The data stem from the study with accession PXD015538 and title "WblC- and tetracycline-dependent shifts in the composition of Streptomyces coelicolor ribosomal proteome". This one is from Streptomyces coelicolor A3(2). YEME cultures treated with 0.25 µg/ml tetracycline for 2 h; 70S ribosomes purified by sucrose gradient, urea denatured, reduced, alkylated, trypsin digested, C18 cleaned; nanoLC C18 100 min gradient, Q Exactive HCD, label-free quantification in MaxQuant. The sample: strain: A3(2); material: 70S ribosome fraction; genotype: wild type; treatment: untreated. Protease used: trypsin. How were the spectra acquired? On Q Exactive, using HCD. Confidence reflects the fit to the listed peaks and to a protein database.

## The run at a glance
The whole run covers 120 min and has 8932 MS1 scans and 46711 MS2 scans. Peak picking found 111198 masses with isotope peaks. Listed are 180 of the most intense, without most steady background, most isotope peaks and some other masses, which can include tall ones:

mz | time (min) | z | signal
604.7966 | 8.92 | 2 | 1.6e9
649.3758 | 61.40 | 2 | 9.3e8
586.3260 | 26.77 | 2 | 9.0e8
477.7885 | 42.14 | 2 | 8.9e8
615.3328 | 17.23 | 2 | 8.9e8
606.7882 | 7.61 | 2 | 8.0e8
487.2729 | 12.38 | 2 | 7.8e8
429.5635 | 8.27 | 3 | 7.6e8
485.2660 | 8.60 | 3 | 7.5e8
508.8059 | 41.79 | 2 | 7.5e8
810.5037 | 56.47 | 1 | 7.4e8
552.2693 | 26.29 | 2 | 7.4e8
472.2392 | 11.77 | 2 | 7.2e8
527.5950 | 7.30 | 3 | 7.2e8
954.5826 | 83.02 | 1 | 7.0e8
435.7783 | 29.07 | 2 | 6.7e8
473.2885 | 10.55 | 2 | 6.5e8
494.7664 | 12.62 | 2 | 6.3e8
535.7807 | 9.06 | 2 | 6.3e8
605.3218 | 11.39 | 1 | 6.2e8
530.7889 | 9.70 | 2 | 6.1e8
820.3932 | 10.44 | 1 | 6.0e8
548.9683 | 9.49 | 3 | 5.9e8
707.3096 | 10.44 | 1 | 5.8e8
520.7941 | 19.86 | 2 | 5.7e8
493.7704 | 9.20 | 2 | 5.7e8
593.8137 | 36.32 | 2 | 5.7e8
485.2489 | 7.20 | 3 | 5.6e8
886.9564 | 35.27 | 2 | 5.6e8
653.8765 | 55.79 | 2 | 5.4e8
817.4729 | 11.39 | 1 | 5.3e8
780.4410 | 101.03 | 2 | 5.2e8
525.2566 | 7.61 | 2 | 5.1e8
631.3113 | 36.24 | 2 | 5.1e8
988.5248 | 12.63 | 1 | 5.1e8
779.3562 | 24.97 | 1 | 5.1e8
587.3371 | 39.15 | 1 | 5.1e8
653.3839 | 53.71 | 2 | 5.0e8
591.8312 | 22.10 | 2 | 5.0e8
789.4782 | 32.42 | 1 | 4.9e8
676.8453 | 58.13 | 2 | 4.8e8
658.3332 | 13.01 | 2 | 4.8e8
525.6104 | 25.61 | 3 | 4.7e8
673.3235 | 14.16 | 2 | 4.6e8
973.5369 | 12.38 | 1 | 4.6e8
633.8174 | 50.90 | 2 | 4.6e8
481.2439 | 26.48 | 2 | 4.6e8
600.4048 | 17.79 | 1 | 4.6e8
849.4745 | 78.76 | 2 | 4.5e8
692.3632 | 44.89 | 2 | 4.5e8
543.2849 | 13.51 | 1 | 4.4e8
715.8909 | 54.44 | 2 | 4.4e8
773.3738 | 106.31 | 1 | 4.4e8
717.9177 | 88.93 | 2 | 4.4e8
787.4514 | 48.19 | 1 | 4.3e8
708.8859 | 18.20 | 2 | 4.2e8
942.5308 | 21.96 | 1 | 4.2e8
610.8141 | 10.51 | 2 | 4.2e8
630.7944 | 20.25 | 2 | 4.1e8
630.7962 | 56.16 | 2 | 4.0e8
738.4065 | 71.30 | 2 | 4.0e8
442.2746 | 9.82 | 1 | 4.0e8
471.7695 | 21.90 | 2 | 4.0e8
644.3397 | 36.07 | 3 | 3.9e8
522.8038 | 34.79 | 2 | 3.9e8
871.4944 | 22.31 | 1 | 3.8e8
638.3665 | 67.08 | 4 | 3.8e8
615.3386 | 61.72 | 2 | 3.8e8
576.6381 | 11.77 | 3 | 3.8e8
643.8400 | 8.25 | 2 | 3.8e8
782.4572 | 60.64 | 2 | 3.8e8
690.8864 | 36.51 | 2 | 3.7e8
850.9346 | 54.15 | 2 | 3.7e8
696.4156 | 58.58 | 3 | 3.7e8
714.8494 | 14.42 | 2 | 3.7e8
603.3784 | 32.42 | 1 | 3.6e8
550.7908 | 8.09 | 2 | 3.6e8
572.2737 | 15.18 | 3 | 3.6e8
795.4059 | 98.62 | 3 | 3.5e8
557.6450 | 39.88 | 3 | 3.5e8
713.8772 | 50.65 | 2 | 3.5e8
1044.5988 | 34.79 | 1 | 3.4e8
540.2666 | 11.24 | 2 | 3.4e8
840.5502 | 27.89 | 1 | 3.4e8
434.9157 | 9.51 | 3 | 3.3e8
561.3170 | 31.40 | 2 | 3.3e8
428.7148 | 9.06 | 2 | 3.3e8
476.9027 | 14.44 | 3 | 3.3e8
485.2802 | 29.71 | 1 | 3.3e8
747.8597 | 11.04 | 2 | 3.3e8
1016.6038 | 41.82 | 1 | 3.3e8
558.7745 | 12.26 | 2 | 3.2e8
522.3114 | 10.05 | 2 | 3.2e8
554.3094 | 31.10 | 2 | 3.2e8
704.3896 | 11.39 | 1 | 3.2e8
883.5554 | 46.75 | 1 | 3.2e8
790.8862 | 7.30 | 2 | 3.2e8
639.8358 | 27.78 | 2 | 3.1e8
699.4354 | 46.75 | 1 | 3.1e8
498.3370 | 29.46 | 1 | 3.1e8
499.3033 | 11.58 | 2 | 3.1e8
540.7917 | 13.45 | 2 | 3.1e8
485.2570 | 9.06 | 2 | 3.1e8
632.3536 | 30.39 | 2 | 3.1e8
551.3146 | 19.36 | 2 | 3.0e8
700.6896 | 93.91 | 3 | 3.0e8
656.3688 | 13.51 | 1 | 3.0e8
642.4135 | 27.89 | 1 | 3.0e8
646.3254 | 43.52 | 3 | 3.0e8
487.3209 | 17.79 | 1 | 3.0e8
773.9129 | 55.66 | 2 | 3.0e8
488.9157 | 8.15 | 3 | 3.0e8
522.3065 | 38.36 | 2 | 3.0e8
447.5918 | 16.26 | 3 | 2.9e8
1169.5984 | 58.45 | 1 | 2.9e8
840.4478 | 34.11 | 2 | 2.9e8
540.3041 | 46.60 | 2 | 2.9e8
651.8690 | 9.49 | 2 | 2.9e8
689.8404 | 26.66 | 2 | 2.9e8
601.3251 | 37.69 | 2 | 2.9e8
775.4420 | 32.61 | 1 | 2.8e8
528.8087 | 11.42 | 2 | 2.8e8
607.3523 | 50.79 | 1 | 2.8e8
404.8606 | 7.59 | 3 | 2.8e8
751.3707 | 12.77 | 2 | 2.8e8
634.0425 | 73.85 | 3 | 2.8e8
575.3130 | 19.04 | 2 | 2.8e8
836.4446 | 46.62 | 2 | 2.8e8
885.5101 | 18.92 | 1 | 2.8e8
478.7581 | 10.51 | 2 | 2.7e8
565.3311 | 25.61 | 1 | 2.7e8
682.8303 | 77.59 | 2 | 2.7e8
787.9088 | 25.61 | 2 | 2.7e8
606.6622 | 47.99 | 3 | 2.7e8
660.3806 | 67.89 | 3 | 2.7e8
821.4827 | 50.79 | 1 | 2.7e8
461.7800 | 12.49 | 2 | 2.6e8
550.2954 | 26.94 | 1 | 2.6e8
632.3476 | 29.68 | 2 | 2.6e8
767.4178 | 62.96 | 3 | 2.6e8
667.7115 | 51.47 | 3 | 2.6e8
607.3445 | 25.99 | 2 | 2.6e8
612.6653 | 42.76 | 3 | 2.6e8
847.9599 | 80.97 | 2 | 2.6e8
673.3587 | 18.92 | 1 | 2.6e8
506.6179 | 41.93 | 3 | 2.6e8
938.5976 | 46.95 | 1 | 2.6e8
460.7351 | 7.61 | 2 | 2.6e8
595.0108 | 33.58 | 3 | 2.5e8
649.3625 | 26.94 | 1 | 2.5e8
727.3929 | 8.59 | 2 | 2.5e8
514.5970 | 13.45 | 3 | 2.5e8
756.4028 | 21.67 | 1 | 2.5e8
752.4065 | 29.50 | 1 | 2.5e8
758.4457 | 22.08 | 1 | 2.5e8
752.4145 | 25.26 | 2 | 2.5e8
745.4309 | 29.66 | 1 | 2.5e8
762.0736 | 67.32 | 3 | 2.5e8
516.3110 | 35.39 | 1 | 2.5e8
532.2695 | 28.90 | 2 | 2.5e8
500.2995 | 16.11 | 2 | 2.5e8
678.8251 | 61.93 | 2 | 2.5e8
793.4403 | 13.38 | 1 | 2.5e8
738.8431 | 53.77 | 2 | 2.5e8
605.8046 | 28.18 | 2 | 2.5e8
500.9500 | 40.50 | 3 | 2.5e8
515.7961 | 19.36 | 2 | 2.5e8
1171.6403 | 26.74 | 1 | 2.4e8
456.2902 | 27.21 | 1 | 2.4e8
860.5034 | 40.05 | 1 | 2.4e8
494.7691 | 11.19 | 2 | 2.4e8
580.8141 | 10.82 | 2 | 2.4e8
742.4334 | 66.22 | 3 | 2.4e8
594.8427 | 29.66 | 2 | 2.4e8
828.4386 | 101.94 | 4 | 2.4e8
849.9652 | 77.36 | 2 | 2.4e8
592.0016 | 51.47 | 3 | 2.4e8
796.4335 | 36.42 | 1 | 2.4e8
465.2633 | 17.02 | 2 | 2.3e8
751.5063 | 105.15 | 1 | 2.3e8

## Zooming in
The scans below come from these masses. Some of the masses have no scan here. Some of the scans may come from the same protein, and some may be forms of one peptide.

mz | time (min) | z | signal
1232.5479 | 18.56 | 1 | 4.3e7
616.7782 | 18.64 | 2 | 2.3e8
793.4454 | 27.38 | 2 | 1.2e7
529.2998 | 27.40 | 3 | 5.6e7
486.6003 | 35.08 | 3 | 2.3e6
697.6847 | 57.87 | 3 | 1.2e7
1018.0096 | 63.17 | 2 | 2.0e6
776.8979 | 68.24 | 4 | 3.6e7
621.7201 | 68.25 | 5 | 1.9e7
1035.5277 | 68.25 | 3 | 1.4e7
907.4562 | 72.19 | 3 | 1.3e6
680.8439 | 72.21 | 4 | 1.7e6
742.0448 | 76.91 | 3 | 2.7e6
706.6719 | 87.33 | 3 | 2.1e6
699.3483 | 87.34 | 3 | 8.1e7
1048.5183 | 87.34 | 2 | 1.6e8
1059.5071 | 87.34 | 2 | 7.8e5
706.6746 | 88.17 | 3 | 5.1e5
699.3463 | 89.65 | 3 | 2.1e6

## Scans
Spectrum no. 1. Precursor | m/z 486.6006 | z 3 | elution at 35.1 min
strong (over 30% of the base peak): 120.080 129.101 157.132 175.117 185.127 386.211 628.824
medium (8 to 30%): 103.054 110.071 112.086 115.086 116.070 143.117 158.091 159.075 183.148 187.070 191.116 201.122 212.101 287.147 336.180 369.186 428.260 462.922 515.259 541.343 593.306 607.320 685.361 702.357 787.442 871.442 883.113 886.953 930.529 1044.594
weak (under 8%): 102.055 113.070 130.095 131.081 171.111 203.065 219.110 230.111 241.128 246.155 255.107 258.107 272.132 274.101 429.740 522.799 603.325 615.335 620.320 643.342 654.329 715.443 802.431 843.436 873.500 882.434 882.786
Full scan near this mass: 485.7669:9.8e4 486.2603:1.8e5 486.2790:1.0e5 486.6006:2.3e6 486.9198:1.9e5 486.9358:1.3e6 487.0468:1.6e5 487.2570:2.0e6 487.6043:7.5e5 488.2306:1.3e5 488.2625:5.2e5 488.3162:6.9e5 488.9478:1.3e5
Peptide: ALAFRLDREPNR
Estimated probability: 90%
Other possibilities: nothing close
From: Small ribosomal subunit protein uS4 (rpsD, Q9KXP5)
Peak identities: 157.13 (a2) | 175.12 (y1) | 120.08 (imm. F) | 628.82 (y10-NH3 2+) | 386.21 (y3) | 185.13 (b2) | 336.18 (y5 2+) | 112.09 (imm. R-NH3) | 191.12 (AF-CO internal) | 158.09 (y1-NH3) | 787.44 (b7) | 685.36 (y11-NH3 2+) | 593.31 (y9-NH3 2+) | 212.10 (PN internal) | 369.19 (y3-NH3) | 515.26 (y4) | 462.92 (y11 3+) | 654.33 (y5-NH3) | 102.06 (imm. E) | 219.11 (AF internal) | 272.13 (y2-NH3) | 882.43 (y7-NH3)

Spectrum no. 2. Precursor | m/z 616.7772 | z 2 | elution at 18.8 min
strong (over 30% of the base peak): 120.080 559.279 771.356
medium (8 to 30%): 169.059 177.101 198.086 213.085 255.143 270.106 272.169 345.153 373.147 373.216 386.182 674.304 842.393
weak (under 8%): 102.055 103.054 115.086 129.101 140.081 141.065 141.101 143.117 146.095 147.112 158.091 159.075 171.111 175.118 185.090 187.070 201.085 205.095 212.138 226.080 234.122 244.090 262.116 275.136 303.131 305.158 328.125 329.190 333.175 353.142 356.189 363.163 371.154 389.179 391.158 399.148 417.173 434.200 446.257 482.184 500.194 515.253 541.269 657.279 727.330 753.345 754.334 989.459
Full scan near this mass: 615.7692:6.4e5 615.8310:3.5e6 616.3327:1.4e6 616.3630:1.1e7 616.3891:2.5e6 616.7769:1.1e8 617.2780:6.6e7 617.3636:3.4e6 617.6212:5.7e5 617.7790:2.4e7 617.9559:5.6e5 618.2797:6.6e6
Peptide: EGGFAPDGETPR
Estimated probability: 99%
Other possibilities: nothing close
From: Small ribosomal subunit protein uS4 (rpsD, Q9KXP5)
Peak identities: 120.08 (imm. F) | 771.36 (y7) | 559.28 (y5) | 842.39 (y8) | 169.06 (b2-H2O) | 177.10 (GF-CO internal) | 674.30 (y6) | 255.14 (y2-NH3) | 270.11 (PDG internal) | 386.18 (y7 2+) | 373.22 (y3) | 272.17 (y2) | 213.09 (PD internal) | 373.15 (b4-H2O) | 244.09 (b3) | 363.16 (a4) | 262.12 (GGF internal) | 175.12 (y1) | 185.09 (PD-CO internal) | 187.07 (b2) | 399.15 (PDGE internal) | 205.10 (GF internal) | 754.33 (y7-NH3) | 753.35 (y7-H2O) | 102.06 (a1) | 500.19 (PDGET internal) | 158.09 (y1-NH3) | 356.19 (y3-NH3) | 226.08 (b3-H2O) | 541.27 (y5-H2O) | 989.46 (y9) | 159.08 (a2) | 391.16 (b4) | 657.28 (y6-NH3)

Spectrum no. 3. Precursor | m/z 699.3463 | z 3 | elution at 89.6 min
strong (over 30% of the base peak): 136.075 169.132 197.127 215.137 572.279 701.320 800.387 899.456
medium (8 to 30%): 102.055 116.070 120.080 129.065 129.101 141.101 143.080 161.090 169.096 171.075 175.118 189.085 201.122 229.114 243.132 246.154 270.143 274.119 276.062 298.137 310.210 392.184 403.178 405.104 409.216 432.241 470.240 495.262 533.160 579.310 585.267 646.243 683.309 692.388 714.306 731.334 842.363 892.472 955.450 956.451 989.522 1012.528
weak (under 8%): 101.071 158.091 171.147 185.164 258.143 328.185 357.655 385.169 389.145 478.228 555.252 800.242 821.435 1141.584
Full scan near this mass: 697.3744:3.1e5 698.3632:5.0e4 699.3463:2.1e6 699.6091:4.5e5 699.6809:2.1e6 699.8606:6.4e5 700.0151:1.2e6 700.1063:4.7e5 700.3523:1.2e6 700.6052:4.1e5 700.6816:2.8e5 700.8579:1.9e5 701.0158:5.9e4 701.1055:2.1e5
Peptide: EIPVIC[Carbamidomethyl]DEQLVVEYYAR
Estimated probability: 95%
Other possibilities: nothing close
From: Small ribosomal subunit protein uS4 (rpsD, Q9KXP5)
Peak identities: 800.39 (y6) | 701.32 (y5) | 197.13 (PV internal) | 215.14 (a2) | 572.28 (y4) | 169.13 (PV-CO internal) | 899.46 (y7) | 136.08 (imm. Y) | 175.12 (y1) | 585.27 (PVIC[Carbamidomethyl]D internal) | 102.06 (a1) | 405.10 (C[Carbamidomethyl]DE internal) | 409.22 (y3) | 310.21 (IPV internal) | 714.31 (PVIC[Carbamidomethyl]DE internal) | 276.06 (C[Carbamidomethyl]D internal) | 246.15 (y2) | 470.24 (PVIC[Carbamidomethyl] internal) | 392.18 (y6-NH3 2+) | 243.13 (b2) | 274.12 (IC[Carbamidomethyl] internal) | 683.31 (y5-H2O) | 533.16 (C[Carbamidomethyl]DEQ internal) | 158.09 (y1-NH3) | 101.07 (imm. Q) | 555.25 (y4-NH3) | 389.15 (IC[Carbamidomethyl]D internal) | 328.19 (VVE internal)

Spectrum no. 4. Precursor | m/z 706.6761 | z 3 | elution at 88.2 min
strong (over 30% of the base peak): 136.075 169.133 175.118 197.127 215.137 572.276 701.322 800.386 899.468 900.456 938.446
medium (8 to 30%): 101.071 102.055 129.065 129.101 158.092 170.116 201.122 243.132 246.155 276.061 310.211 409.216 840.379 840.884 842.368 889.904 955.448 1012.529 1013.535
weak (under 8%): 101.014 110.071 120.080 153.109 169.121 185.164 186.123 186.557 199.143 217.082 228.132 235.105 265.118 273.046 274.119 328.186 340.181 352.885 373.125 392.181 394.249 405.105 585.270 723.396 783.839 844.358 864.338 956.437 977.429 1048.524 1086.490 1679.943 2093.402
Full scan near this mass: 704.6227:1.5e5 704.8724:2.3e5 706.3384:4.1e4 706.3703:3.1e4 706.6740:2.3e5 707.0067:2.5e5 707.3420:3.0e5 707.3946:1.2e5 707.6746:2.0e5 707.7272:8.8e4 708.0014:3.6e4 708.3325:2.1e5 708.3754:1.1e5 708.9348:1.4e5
Against scan 3, this peptide measures about 21.99 Da heavier. The peaks in common include that scan's b2, y1, y2, y3, y4, y5, y6 and y7.
Peptide: EIPVIC[Carbamidomethyl]DEQLVVEYYAR with a sodium ion in place of a proton (+21.982 Da); the site is not settled
Estimated probability: 90%
Other possibilities: nothing close
From: Small ribosomal subunit protein uS4 (rpsD, Q9KXP5)
Peak identities: 215.14 (a2) | 800.39 (y6) | 197.13 (PV internal) | 169.13 (PV-CO internal) | 701.32 (y5) | 572.28 (y4) | 175.12 (y1) | 938.45 (y15 2+) | 136.08 (imm. Y) | 899.47 (y7) | 840.88 (y13 2+ M+1) | 840.38 (y13 2+) | 409.22 (y3) | 246.16 (y2) | 101.07 (imm. Q) | 1012.53 (y8) | 310.21 (IPV internal) | 243.13 (b2) | 889.90 (y14 2+) | 158.09 (y1-NH3) | 102.06 (a1) | 783.84 (y12 2+) | 199.14 (VV internal) | 235.11 (YA internal) | 328.19 (VVE internal) | 340.18 (b3) | 392.18 (y6-NH3 2+) | 274.12 (IC[Carbamidomethyl] internal)

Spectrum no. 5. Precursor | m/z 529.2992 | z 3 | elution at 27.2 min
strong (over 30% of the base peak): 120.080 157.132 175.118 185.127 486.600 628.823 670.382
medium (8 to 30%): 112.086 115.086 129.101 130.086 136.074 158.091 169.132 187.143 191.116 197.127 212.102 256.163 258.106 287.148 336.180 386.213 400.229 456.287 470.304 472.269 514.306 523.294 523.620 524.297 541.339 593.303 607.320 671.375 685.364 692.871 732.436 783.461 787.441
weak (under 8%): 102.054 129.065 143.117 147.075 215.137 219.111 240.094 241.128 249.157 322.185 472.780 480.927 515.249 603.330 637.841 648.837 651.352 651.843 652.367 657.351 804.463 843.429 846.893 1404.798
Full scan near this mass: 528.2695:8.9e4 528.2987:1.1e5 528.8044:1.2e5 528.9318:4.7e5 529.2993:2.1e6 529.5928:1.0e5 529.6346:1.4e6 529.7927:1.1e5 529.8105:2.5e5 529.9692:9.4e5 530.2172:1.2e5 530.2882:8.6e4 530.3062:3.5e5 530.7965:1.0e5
Compared with scan 1, this peptide measures about 128.10 Da heavier. Shared peaks include that scan's b2 and b7. Shifted by that mass, divided by the ion's charge: that scan's y3 to 514.31 (y4 here), y5 2+ to 400.23 (y6 2+ here).
Peptide: ALAFRLDREPNRK
Estimated probability: 90%
Other possibilities: nothing close
From: Small ribosomal subunit protein uS4 (rpsD, Q9KXP5)
Peak identities: 157.13 (a2) | 120.08 (imm. F) | 185.13 (b2) | 692.87 (y11-NH3 2+) | 112.09 (imm. R-NH3) | 787.44 (b7) | 514.31 (y4) | 400.23 (y6 2+) | 129.10 (y1-H2O) | 523.62 (precursor-NH3 3+) | 256.16 (b3) | 472.27 (b8 2+) | 523.29 (precursor-H2O 3+) | 130.09 (y1-NH3) | 657.35 (y10-NH3 2+) | 102.05 (imm. E)

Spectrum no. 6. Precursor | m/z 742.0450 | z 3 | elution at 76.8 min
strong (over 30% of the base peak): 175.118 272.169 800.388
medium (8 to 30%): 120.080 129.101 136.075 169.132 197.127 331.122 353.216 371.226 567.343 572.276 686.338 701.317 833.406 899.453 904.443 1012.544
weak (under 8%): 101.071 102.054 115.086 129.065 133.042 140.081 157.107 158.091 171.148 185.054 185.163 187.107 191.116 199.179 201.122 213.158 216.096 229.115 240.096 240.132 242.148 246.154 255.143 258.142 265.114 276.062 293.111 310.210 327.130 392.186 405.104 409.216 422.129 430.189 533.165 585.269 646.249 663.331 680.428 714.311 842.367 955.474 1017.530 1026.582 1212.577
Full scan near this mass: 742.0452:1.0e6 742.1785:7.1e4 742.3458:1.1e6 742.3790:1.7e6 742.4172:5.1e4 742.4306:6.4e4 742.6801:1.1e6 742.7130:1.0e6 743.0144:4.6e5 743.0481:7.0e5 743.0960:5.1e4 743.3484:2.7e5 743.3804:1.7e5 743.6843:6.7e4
Relative to scan 3, this peptide measures about 128.10 Da heavier. Shared peaks include that scan's y1, y2, y3, y4, y5, y6 and y7. Shifted by that mass: scan 3's b2 to 371.23 (b3 here).
Peptide: KEIPVIC[Carbamidomethyl]DEQLVVEYYAR
Estimated probability: 99%
Other possibilities: nothing close
From: Small ribosomal subunit protein uS4 (rpsD, Q9KXP5)
Peak identities: 800.39 (y6) | 175.12 (y1) | 899.45 (y7) | 136.08 (imm. Y) | 701.32 (y5) | 572.28 (y4) | 197.13 (PV internal) | 371.23 (b3) | 169.13 (PV-CO internal) | 567.34 (b5) | 1012.54 (y8) | 353.22 (b3-H2O) | 680.43 (b6) | 1212.58 (b10) | 101.07 (imm. Q) | 310.21 (IPV internal) | 392.19 (y3-NH3) | 158.09 (y1-NH3) | 405.10 (C[Carbamidomethyl]DE internal) | 276.06 (C[Carbamidomethyl]D internal) | 955.47 (b8) | 258.14 (b2) | 409.22 (y3) | 265.11 (EY-CO internal) | 240.13 (b2-H2O) | 185.16 (VI-CO internal) | 201.12 (VE-CO internal) | 246.15 (y2) | 663.33 (b11 2+) | 714.31 (PVIC[Carbamidomethyl]DE internal) | 133.04 (imm. C(cam)) | 102.05 (imm. E) | 293.11 (EY internal) | 229.12 (VE internal) | 327.13 (YY internal) | 242.15 (QL internal) | 213.16 (VI internal) | 533.17 (C[Carbamidomethyl]DEQ internal) | 157.11 (y1-H2O)

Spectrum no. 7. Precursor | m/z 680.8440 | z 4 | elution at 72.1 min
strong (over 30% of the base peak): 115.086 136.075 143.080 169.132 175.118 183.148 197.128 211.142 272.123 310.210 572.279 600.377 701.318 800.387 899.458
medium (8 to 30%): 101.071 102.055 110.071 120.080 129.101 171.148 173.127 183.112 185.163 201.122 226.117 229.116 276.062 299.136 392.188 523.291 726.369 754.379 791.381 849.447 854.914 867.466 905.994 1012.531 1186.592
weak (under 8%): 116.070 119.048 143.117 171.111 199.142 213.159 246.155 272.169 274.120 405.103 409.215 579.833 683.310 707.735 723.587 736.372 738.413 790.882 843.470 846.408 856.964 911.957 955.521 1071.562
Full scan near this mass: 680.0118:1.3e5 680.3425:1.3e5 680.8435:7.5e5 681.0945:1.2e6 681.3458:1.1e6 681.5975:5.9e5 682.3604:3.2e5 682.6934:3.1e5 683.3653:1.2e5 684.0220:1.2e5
Against scan 6, the neutral mass is about 496.23 Da heavier. Recurring here: that scan's y1, y2, y3, y4, y5, y6, y7 and y8. Moved by the same mass: scan 6's b2 to 754.38 (b6 here), b3 to 867.47 (b7 here).
Peptide: EPNRKEIPVIC[Carbamidomethyl]DEQLVVEYYAR
Estimated probability: 99%
Other possibilities: nothing close
From: Small ribosomal subunit protein uS4 (rpsD, Q9KXP5)
Peak identities: 800.39 (y6) | 701.32 (y5) | 183.15 (IP-CO internal) | 136.08 (imm. Y) | 572.28 (y4) | 175.12 (y1) | 899.46 (y7) | 211.14 (IP internal) | 310.21 (IPV internal) | 197.13 (PV internal) | 169.13 (PV-CO internal) | 201.12 (VE-CO internal) | 867.47 (b7) | 726.37 (b12 2+) | 854.91 (b14 2+) | 229.12 (VE internal) | 102.06 (a1) | 101.07 (imm. Q) | 523.29 (b9-H2O 2+) | 185.16 (VI-CO internal) | 392.19 (y3-NH3) | 276.06 (C[Carbamidomethyl]D internal) | 1012.53 (y8) | 754.38 (b6) | 849.45 (b7-H2O) | 171.15 (VV-CO internal) | 246.16 (y2) | 274.12 (IC[Carbamidomethyl] internal) | 683.31 (y5-H2O) | 579.83 (b10-H2O 2+) | 409.22 (y3) | 736.37 (b6-H2O) | 790.88 (b13 2+) | 199.14 (VV internal) | 213.16 (VI internal) | 405.10 (C[Carbamidomethyl]DE internal) | 846.41 (b14-NH3 2+)

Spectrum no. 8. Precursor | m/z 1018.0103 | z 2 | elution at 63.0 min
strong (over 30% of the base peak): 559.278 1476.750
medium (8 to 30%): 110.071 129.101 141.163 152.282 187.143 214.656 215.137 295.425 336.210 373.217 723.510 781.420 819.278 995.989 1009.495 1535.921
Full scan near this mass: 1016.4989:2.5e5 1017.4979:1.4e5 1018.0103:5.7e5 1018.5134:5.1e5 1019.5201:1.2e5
Peptide: TLFTIAREGGFAPDGETPR
Estimated probability: 60%
Other possibilities: another sequence or form (40%)
From: Small ribosomal subunit protein uS4 (rpsD, Q9KXP5), if the peptide is right
Peak identities: 559.28 (y5) | 1476.75 (b14) | 187.14 (a2) | 215.14 (b2) | 1009.50 (precursor-NH3 2+) | 373.22 (y3)

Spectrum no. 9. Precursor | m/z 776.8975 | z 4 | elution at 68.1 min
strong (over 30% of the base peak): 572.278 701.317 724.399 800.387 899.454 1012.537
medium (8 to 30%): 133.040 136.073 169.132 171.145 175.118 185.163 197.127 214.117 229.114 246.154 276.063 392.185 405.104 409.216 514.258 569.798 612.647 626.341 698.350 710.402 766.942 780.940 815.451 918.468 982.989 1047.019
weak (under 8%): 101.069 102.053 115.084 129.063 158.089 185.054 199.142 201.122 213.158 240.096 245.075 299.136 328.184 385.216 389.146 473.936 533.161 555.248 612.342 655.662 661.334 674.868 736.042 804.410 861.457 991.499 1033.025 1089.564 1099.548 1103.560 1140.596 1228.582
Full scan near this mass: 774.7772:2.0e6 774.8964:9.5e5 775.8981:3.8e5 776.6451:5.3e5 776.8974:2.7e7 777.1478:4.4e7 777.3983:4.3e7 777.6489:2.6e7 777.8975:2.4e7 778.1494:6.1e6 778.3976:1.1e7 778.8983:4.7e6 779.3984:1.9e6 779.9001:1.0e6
Compared with scan 7, the neutral mass is about 384.21 Da heavier. Shared peaks include that scan's y1, y2, y3, y4, y5, y6, y7 and y8. Shifted by that mass, divided by the ion's charge: that scan's b12 2+ to 918.47 (b15 2+ here), b13 2+ to 982.99 (b16 2+ here), b14 2+ to 1047.02 (b17 2+ here).
Peptide: LDREPNRKEIPVIC[Carbamidomethyl]DEQLVVEYYAR
Estimated probability: 99%
Other possibilities: nothing close
From: Small ribosomal subunit protein uS4 (rpsD, Q9KXP5)
Peak identities: 800.39 (y6) | 899.45 (y7) | 701.32 (y5) | 572.28 (y4) | 724.40 (b12 2+) | 1012.54 (y8) | 780.94 (b13 2+) | 918.47 (b15 2+) | 1047.02 (b17 2+) | 136.07 (imm. Y) | 982.99 (b16 2+) | 175.12 (y1) | 169.13 (PV-CO internal) | 197.13 (PV internal) | 276.06 (C[Carbamidomethyl]D internal) | 698.35 (b17 3+) | 626.34 (b10 2+) | 409.22 (y3) | 392.19 (y6-NH3 2+) | 229.11 (b2) | 569.80 (b9 2+) | 514.26 (b4) | 612.65 (b15 3+) | 246.15 (y2) | 185.16 (VI-CO internal) | 405.10 (C[Carbamidomethyl]DE internal) | 245.08 (DE internal) | 655.66 (b16 3+) | 1140.60 (y9) | 201.12 (a2) | 1103.56 (b18 2+) | 199.14 (VV internal) | 385.22 (b3) | 158.09 (y1-NH3) | 101.07 (imm. Q) | 102.05 (imm. E) | 213.16 (VI internal) | 533.16 (C[Carbamidomethyl]DEQ internal) | 736.04 (b18 3+) | 674.87 (b11 2+) | 555.25 (y4-NH3) | 328.18 (VVE internal) | 389.15 (IC[Carbamidomethyl]D internal)

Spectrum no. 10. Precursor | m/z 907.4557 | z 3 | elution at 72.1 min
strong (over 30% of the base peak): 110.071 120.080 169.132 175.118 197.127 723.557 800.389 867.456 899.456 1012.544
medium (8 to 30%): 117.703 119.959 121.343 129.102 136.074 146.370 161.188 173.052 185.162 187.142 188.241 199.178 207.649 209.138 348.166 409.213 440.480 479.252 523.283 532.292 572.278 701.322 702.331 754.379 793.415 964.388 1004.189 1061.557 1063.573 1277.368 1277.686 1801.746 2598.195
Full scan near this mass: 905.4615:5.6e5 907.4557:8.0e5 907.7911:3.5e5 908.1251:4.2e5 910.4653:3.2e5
Same neutral mass as scan 7, in a different charge state and at about the same time. Shared peaks include scan 7's b7, y1, y3, y4, y5, y6, y7 and y8.
Peptide: EPNRKEIPVIC[Carbamidomethyl]DEQLVVEYYAR
Estimated probability: 90%
Other possibilities: nothing close
From: Small ribosomal subunit protein uS4 (rpsD, Q9KXP5)
Peak identities: 899.46 (y7) | 800.39 (y6) | 1012.54 (y8) | 169.13 (PV-CO internal) | 867.46 (b7) | 175.12 (y1) | 197.13 (PV internal) | 136.07 (imm. Y) | 572.28 (y4) | 1063.57 (b9) | 754.38 (b6) | 701.32 (y5) | 523.28 (b9-H2O 2+) | 532.29 (b9 2+) | 409.21 (y3)

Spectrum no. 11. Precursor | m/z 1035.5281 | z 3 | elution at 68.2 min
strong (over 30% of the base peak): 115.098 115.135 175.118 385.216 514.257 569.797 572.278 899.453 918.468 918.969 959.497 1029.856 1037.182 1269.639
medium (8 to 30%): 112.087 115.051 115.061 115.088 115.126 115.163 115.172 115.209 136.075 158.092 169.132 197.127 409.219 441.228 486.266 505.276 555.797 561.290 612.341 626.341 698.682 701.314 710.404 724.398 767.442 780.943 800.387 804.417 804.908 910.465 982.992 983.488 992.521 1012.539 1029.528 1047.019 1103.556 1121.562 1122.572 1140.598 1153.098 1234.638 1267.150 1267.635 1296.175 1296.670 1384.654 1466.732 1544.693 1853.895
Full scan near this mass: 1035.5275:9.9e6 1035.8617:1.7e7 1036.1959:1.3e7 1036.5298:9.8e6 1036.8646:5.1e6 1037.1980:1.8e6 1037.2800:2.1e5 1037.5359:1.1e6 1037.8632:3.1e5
The same neutral mass as scan 9, in a different charge state and at about the same time. The peaks in common include scan 9's y1, y3, y4, y5, y6, y7, y8 and y9.
Peptide: LDREPNRKEIPVIC[Carbamidomethyl]DEQLVVEYYAR
Estimated probability: 99%
Other possibilities: nothing close
From: Small ribosomal subunit protein uS4 (rpsD, Q9KXP5)
Peak identities: 918.97 (b15 2+ M+1) | 1029.86 (precursor-NH3 3+) | 918.47 (b15 2+) | 572.28 (y4) | 1269.64 (y10) | 175.12 (y1) | 569.80 (b9 2+) | 899.45 (y7) | 514.26 (b4) | 385.22 (b3) | 800.39 (y6) | 136.08 (imm. Y) | 1029.53 (precursor-H2O 3+) | 626.34 (b10 2+) | 197.13 (PV internal) | 983.49 (b16 2+ M+1) | 1140.60 (y9) | 169.13 (PV-CO internal) | 1012.54 (y8) | 701.31 (y5) | 505.28 (b8 2+) | 724.40 (b12 2+) | 1267.15 (b21 2+) | 1544.69 (y12) | 561.29 (b9-NH3 2+) | 486.27 (a4) | 982.99 (b16 2+) | 158.09 (y1-NH3) | 1853.90 (y15) | 441.23 (b7 2+) | 1047.02 (b17 2+) | 1122.57 (b9-NH3 M+1) | 1384.65 (y11) | 780.94 (b13 2+) | 1121.56 (b9-NH3) | 112.09 (imm. R-NH3) | 1153.10 (b19 2+) | 1234.64 (b10-NH3) | 409.22 (y3) | 1103.56 (b18 2+) | 992.52 (b8-NH3)

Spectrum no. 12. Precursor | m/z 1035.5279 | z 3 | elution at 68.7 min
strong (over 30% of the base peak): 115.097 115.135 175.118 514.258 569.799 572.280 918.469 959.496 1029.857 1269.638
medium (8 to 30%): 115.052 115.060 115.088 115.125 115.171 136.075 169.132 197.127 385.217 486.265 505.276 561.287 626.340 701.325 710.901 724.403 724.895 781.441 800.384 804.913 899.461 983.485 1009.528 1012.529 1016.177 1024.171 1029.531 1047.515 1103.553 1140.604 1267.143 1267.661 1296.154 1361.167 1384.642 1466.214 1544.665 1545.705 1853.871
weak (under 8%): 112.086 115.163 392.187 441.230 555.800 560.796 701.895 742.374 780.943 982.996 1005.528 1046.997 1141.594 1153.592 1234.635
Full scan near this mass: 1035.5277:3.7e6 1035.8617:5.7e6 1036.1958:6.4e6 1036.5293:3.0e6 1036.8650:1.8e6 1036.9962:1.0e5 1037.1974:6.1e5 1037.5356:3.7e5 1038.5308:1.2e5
Same precursor as scan 11. Shared peaks include scan 11's y6, y7, y8, y9, y10, y11, y12 and y15.
Peptide: LDREPNRKEIPVIC[Carbamidomethyl]DEQLVVEYYAR
Estimated probability: 99%
Other possibilities: nothing close
From: Small ribosomal subunit protein uS4 (rpsD, Q9KXP5)
Peak identities: 1029.86 (precursor-NH3 3+) | 959.50 (y23 3+) | 918.47 (b15 2+) | 1269.64 (y10) | 572.28 (y4) | 175.12 (y1) | 569.80 (b9 2+) | 514.26 (b4) | 800.38 (y6) | 136.08 (imm. Y) | 899.46 (y7) | 1140.60 (y9) | 1029.53 (precursor-H2O 3+) | 626.34 (b10 2+) | 701.33 (y5) | 505.28 (b8 2+) | 724.40 (b12 2+) | 385.22 (b3) | 197.13 (PV internal) | 169.13 (PV-CO internal) | 1012.53 (y8) | 1296.15 (y21 2+) | 1544.67 (y12) | 1267.14 (b21 2+) | 1103.55 (b18 2+) | 1384.64 (y11) | 1853.87 (y15) | 486.27 (a4) | 1009.53 (b8) | 561.29 (b9-NH3 2+) | 441.23 (b7 2+) | 1234.64 (b10-NH3) | 112.09 (imm. R-NH3) | 392.19 (y3-NH3) | 560.80 (b9-H2O 2+) | 780.94 (b13 2+) | 983.00 (b16 2+)

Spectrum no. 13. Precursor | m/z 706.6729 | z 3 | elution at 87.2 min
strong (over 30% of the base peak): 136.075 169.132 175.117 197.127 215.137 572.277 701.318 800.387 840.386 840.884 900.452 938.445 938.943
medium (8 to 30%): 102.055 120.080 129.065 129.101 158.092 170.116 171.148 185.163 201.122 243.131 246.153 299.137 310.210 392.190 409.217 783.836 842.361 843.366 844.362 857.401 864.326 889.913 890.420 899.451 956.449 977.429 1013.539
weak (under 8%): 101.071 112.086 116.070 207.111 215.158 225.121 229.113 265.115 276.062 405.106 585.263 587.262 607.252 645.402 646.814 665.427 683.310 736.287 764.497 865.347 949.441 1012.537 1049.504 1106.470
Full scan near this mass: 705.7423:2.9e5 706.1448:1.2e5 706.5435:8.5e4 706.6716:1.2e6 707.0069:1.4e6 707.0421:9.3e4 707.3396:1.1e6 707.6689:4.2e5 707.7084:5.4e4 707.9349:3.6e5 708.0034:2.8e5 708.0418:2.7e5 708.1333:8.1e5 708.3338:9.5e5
The same precursor as scan 4. Recurring here: scan 4's y5, y6, y7, y8, y12 2+, y13 2+, y14 2+ and y15 2+.
Peptide: EIPVIC[Carbamidomethyl]DEQLVVEYYAR, carrying a sodium ion in place of a proton (+21.982 Da) at an undetermined site
Estimated probability: 90%
Other possibilities: nothing close
From: Small ribosomal subunit protein uS4 (rpsD, Q9KXP5)
Peak identities: 215.14 (a2) | 197.13 (PV internal) | 169.13 (PV-CO internal) | 800.39 (y6) | 938.94 (y15 2+ M+1) | 572.28 (y4) | 701.32 (y5) | 175.12 (y1) | 136.08 (imm. Y) | 938.45 (y15 2+) | 840.88 (y13 2+ M+1) | 840.39 (y13 2+) | 899.45 (y7) | 890.42 (y14 2+ M+1) | 102.06 (a1) | 409.22 (y3) | 889.91 (y14 2+) | 783.84 (y12 2+) | 243.13 (b2) | 158.09 (y1-NH3) | 246.15 (y2) | 310.21 (IPV internal) | 392.19 (y3-NH3) | 1012.54 (y8) | 736.29 (PVIC[Carbamidomethyl]D[Cation:Na]E internal) | 101.07 (imm. Q) | 683.31 (y5-H2O) | 112.09 (imm. R-NH3) | 1106.47 (b9) | 225.12 (b2-H2O)

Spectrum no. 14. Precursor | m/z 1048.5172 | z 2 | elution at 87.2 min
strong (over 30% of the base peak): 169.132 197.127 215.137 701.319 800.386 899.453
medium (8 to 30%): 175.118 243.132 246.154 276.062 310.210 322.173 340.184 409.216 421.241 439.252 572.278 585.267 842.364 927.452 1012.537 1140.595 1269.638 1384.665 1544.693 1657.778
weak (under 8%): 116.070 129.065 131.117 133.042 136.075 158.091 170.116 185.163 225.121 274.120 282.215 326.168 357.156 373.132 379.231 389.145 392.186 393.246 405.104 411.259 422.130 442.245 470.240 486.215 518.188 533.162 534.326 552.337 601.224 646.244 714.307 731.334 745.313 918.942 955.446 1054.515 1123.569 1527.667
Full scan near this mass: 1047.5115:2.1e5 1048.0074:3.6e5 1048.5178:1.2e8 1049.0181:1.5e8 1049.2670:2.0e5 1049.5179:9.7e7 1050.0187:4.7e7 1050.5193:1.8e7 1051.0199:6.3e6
The same neutral mass as scan 3, at another charge, but 2 min earlier. The peaks in common include that scan's b2, y1, y2, y3, y4, y5, y6 and y7.
Peptide: EIPVIC[Carbamidomethyl]DEQLVVEYYAR
Estimated probability: 99%
Other possibilities: nothing close
From: Small ribosomal subunit protein uS4 (rpsD, Q9KXP5)
Peak identities: 197.13 (PV internal) | 169.13 (PV-CO internal) | 800.39 (y6) | 899.45 (y7) | 701.32 (y5) | 215.14 (a2) | 572.28 (y4) | 310.21 (IPV internal) | 1012.54 (y8) | 1544.69 (y12) | 409.22 (y3) | 927.45 (y15 2+) | 1384.67 (y11) | 243.13 (b2) | 1140.60 (y9) | 175.12 (y1) | 1269.64 (y10) | 585.27 (PVIC[Carbamidomethyl]D internal) | 322.17 (b3-H2O) | 439.25 (b4) | 1657.78 (y13) | 421.24 (b4-H2O) | 340.18 (b3) | 246.15 (y2) | 276.06 (C[Carbamidomethyl]D internal) | 405.10 (C[Carbamidomethyl]DE internal) | 470.24 (PVIC[Carbamidomethyl] internal) | 389.15 (IC[Carbamidomethyl]D internal) | 274.12 (IC[Carbamidomethyl] internal) | 533.16 (C[Carbamidomethyl]DEQ internal) | 714.31 (PVIC[Carbamidomethyl]DE internal) | 136.08 (imm. Y) | 392.19 (y3-NH3) | 518.19 (IC[Carbamidomethyl]DE internal) | 1123.57 (y9-NH3) | 133.04 (imm. C(cam)) | 373.13 (DEQ internal) | 411.26 (a4) | 225.12 (b2-H2O) | 1527.67 (y12-NH3) | 918.94 (y15-NH3 2+) | 534.33 (b5-H2O) | 486.22 (DEQL internal) | 552.34 (b5) | 158.09 (y1-NH3)

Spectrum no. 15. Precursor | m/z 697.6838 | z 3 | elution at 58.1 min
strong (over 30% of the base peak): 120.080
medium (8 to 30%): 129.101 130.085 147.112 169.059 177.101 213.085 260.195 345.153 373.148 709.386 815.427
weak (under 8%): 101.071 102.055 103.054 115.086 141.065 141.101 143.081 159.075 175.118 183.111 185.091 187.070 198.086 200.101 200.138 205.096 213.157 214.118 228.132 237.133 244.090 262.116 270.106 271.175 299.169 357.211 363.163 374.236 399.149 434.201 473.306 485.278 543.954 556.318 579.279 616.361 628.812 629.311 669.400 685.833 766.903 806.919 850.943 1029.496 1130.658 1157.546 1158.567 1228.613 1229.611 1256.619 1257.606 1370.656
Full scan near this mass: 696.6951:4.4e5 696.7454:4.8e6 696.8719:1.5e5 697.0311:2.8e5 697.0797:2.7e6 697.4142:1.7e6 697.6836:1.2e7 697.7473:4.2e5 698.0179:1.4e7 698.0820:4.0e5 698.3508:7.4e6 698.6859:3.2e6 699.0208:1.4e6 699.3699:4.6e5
Relative to scan 2, this peptide measures about 858.49 Da heavier. Recurring here: scan 2's b2 and b3. Moved by the same mass, divided by the ion's charge: that scan's y2 to 1130.66 (y9 here), y7 2+ to 815.43 (y14 2+ here).
Peptide: EGGFAPDGETPRYLQVNLK
Estimated probability: 99%
Other possibilities: nothing close
From: Small ribosomal subunit protein uS4 (rpsD, Q9KXP5)
Peak identities: 120.08 (imm. F) | 129.10 (y1-H2O) | 815.43 (y14 2+) | 169.06 (b2-H2O) | 177.10 (GF-CO internal) | 147.11 (y1) | 709.39 (y12 2+) | 373.15 (b4-H2O) | 213.09 (PD internal) | 130.09 (y1-NH3) | 260.20 (y2) | 270.11 (PDG internal) | 374.24 (y3) | 185.09 (PD-CO internal) | 244.09 (b3) | 850.94 (y15 2+) | 200.14 (QV-CO internal) | 766.90 (y13 2+) | 262.12 (GGF internal) | 357.21 (y3-NH3) | 102.06 (a1) | 399.15 (PDGE internal) | 473.31 (y4) | 1130.66 (y9) | 205.10 (GF internal) | 806.92 (y14-NH3 2+) | 187.07 (b2) | 214.12 (VN internal) | 228.13 (QV internal) | 616.36 (y10 2+) | 159.08 (a2) | 101.07 (imm. Q)
Likely interfering peptide: AAGVVLLKPASPGTGVIAGGPVR (3+), giving 143.08 (b2) | 175.12 (y1) | 200.10 (b3) | 299.17 (b4) | 485.28 (y5) | 556.32 (y6) | 669.40 (y7)

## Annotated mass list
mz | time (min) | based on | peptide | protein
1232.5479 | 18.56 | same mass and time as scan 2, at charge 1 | EGGFAPDGETPR | rpsD
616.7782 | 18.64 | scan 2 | EGGFAPDGETPR | rpsD
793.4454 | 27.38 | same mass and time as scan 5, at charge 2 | ALAFRLDREPNRK | rpsD
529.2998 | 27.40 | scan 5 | ALAFRLDREPNRK | rpsD
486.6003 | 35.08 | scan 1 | ALAFRLDREPNR | rpsD
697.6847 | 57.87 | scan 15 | EGGFAPDGETPRYLQVNLK | rpsD
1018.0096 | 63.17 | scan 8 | TLFTIAREGGFAPDGETPR (uncertain) | rpsD, if the peptide is right
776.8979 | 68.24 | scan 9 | LDREPNRKEIPVIC[Carbamidomethyl]DEQLVVEYYAR | rpsD
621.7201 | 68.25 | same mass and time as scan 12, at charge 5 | LDREPNRKEIPVIC[Carbamidomethyl]DEQLVVEYYAR | rpsD
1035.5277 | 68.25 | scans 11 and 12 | LDREPNRKEIPVIC[Carbamidomethyl]DEQLVVEYYAR | rpsD
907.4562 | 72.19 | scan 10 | EPNRKEIPVIC[Carbamidomethyl]DEQLVVEYYAR | rpsD
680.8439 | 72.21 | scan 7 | EPNRKEIPVIC[Carbamidomethyl]DEQLVVEYYAR | rpsD
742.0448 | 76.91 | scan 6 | KEIPVIC[Carbamidomethyl]DEQLVVEYYAR | rpsD
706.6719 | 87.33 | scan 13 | EIPVIC[Carbamidomethyl]DEQLVVEYYAR, carrying a sodium ion in place of a proton (+21.982 Da) at an undetermined site | rpsD
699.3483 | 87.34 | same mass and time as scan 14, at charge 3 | EIPVIC[Carbamidomethyl]DEQLVVEYYAR | rpsD
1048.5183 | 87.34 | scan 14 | EIPVIC[Carbamidomethyl]DEQLVVEYYAR | rpsD
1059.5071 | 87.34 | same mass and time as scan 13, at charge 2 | EIPVIC[Carbamidomethyl]DEQLVVEYYAR with a sodium ion in place of a proton (+21.982 Da); the site is not settled | rpsD
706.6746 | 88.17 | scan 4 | EIPVIC[Carbamidomethyl]DEQLVVEYYAR with a sodium ion in place of a proton (+21.982 Da); the site is not settled | rpsD
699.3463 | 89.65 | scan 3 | EIPVIC[Carbamidomethyl]DEQLVVEYYAR | rpsD

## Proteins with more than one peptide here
- Scans 1, 2, 3, 4, 5, 6, 7, 9, 10, 11, 12, 13, 14 and 15: 8 peptides of Small ribosomal subunit protein uS4 (rpsD, Q9KXP5). These scans cover residues 156-204 of its 204 residues. Scan 8 may belong here too.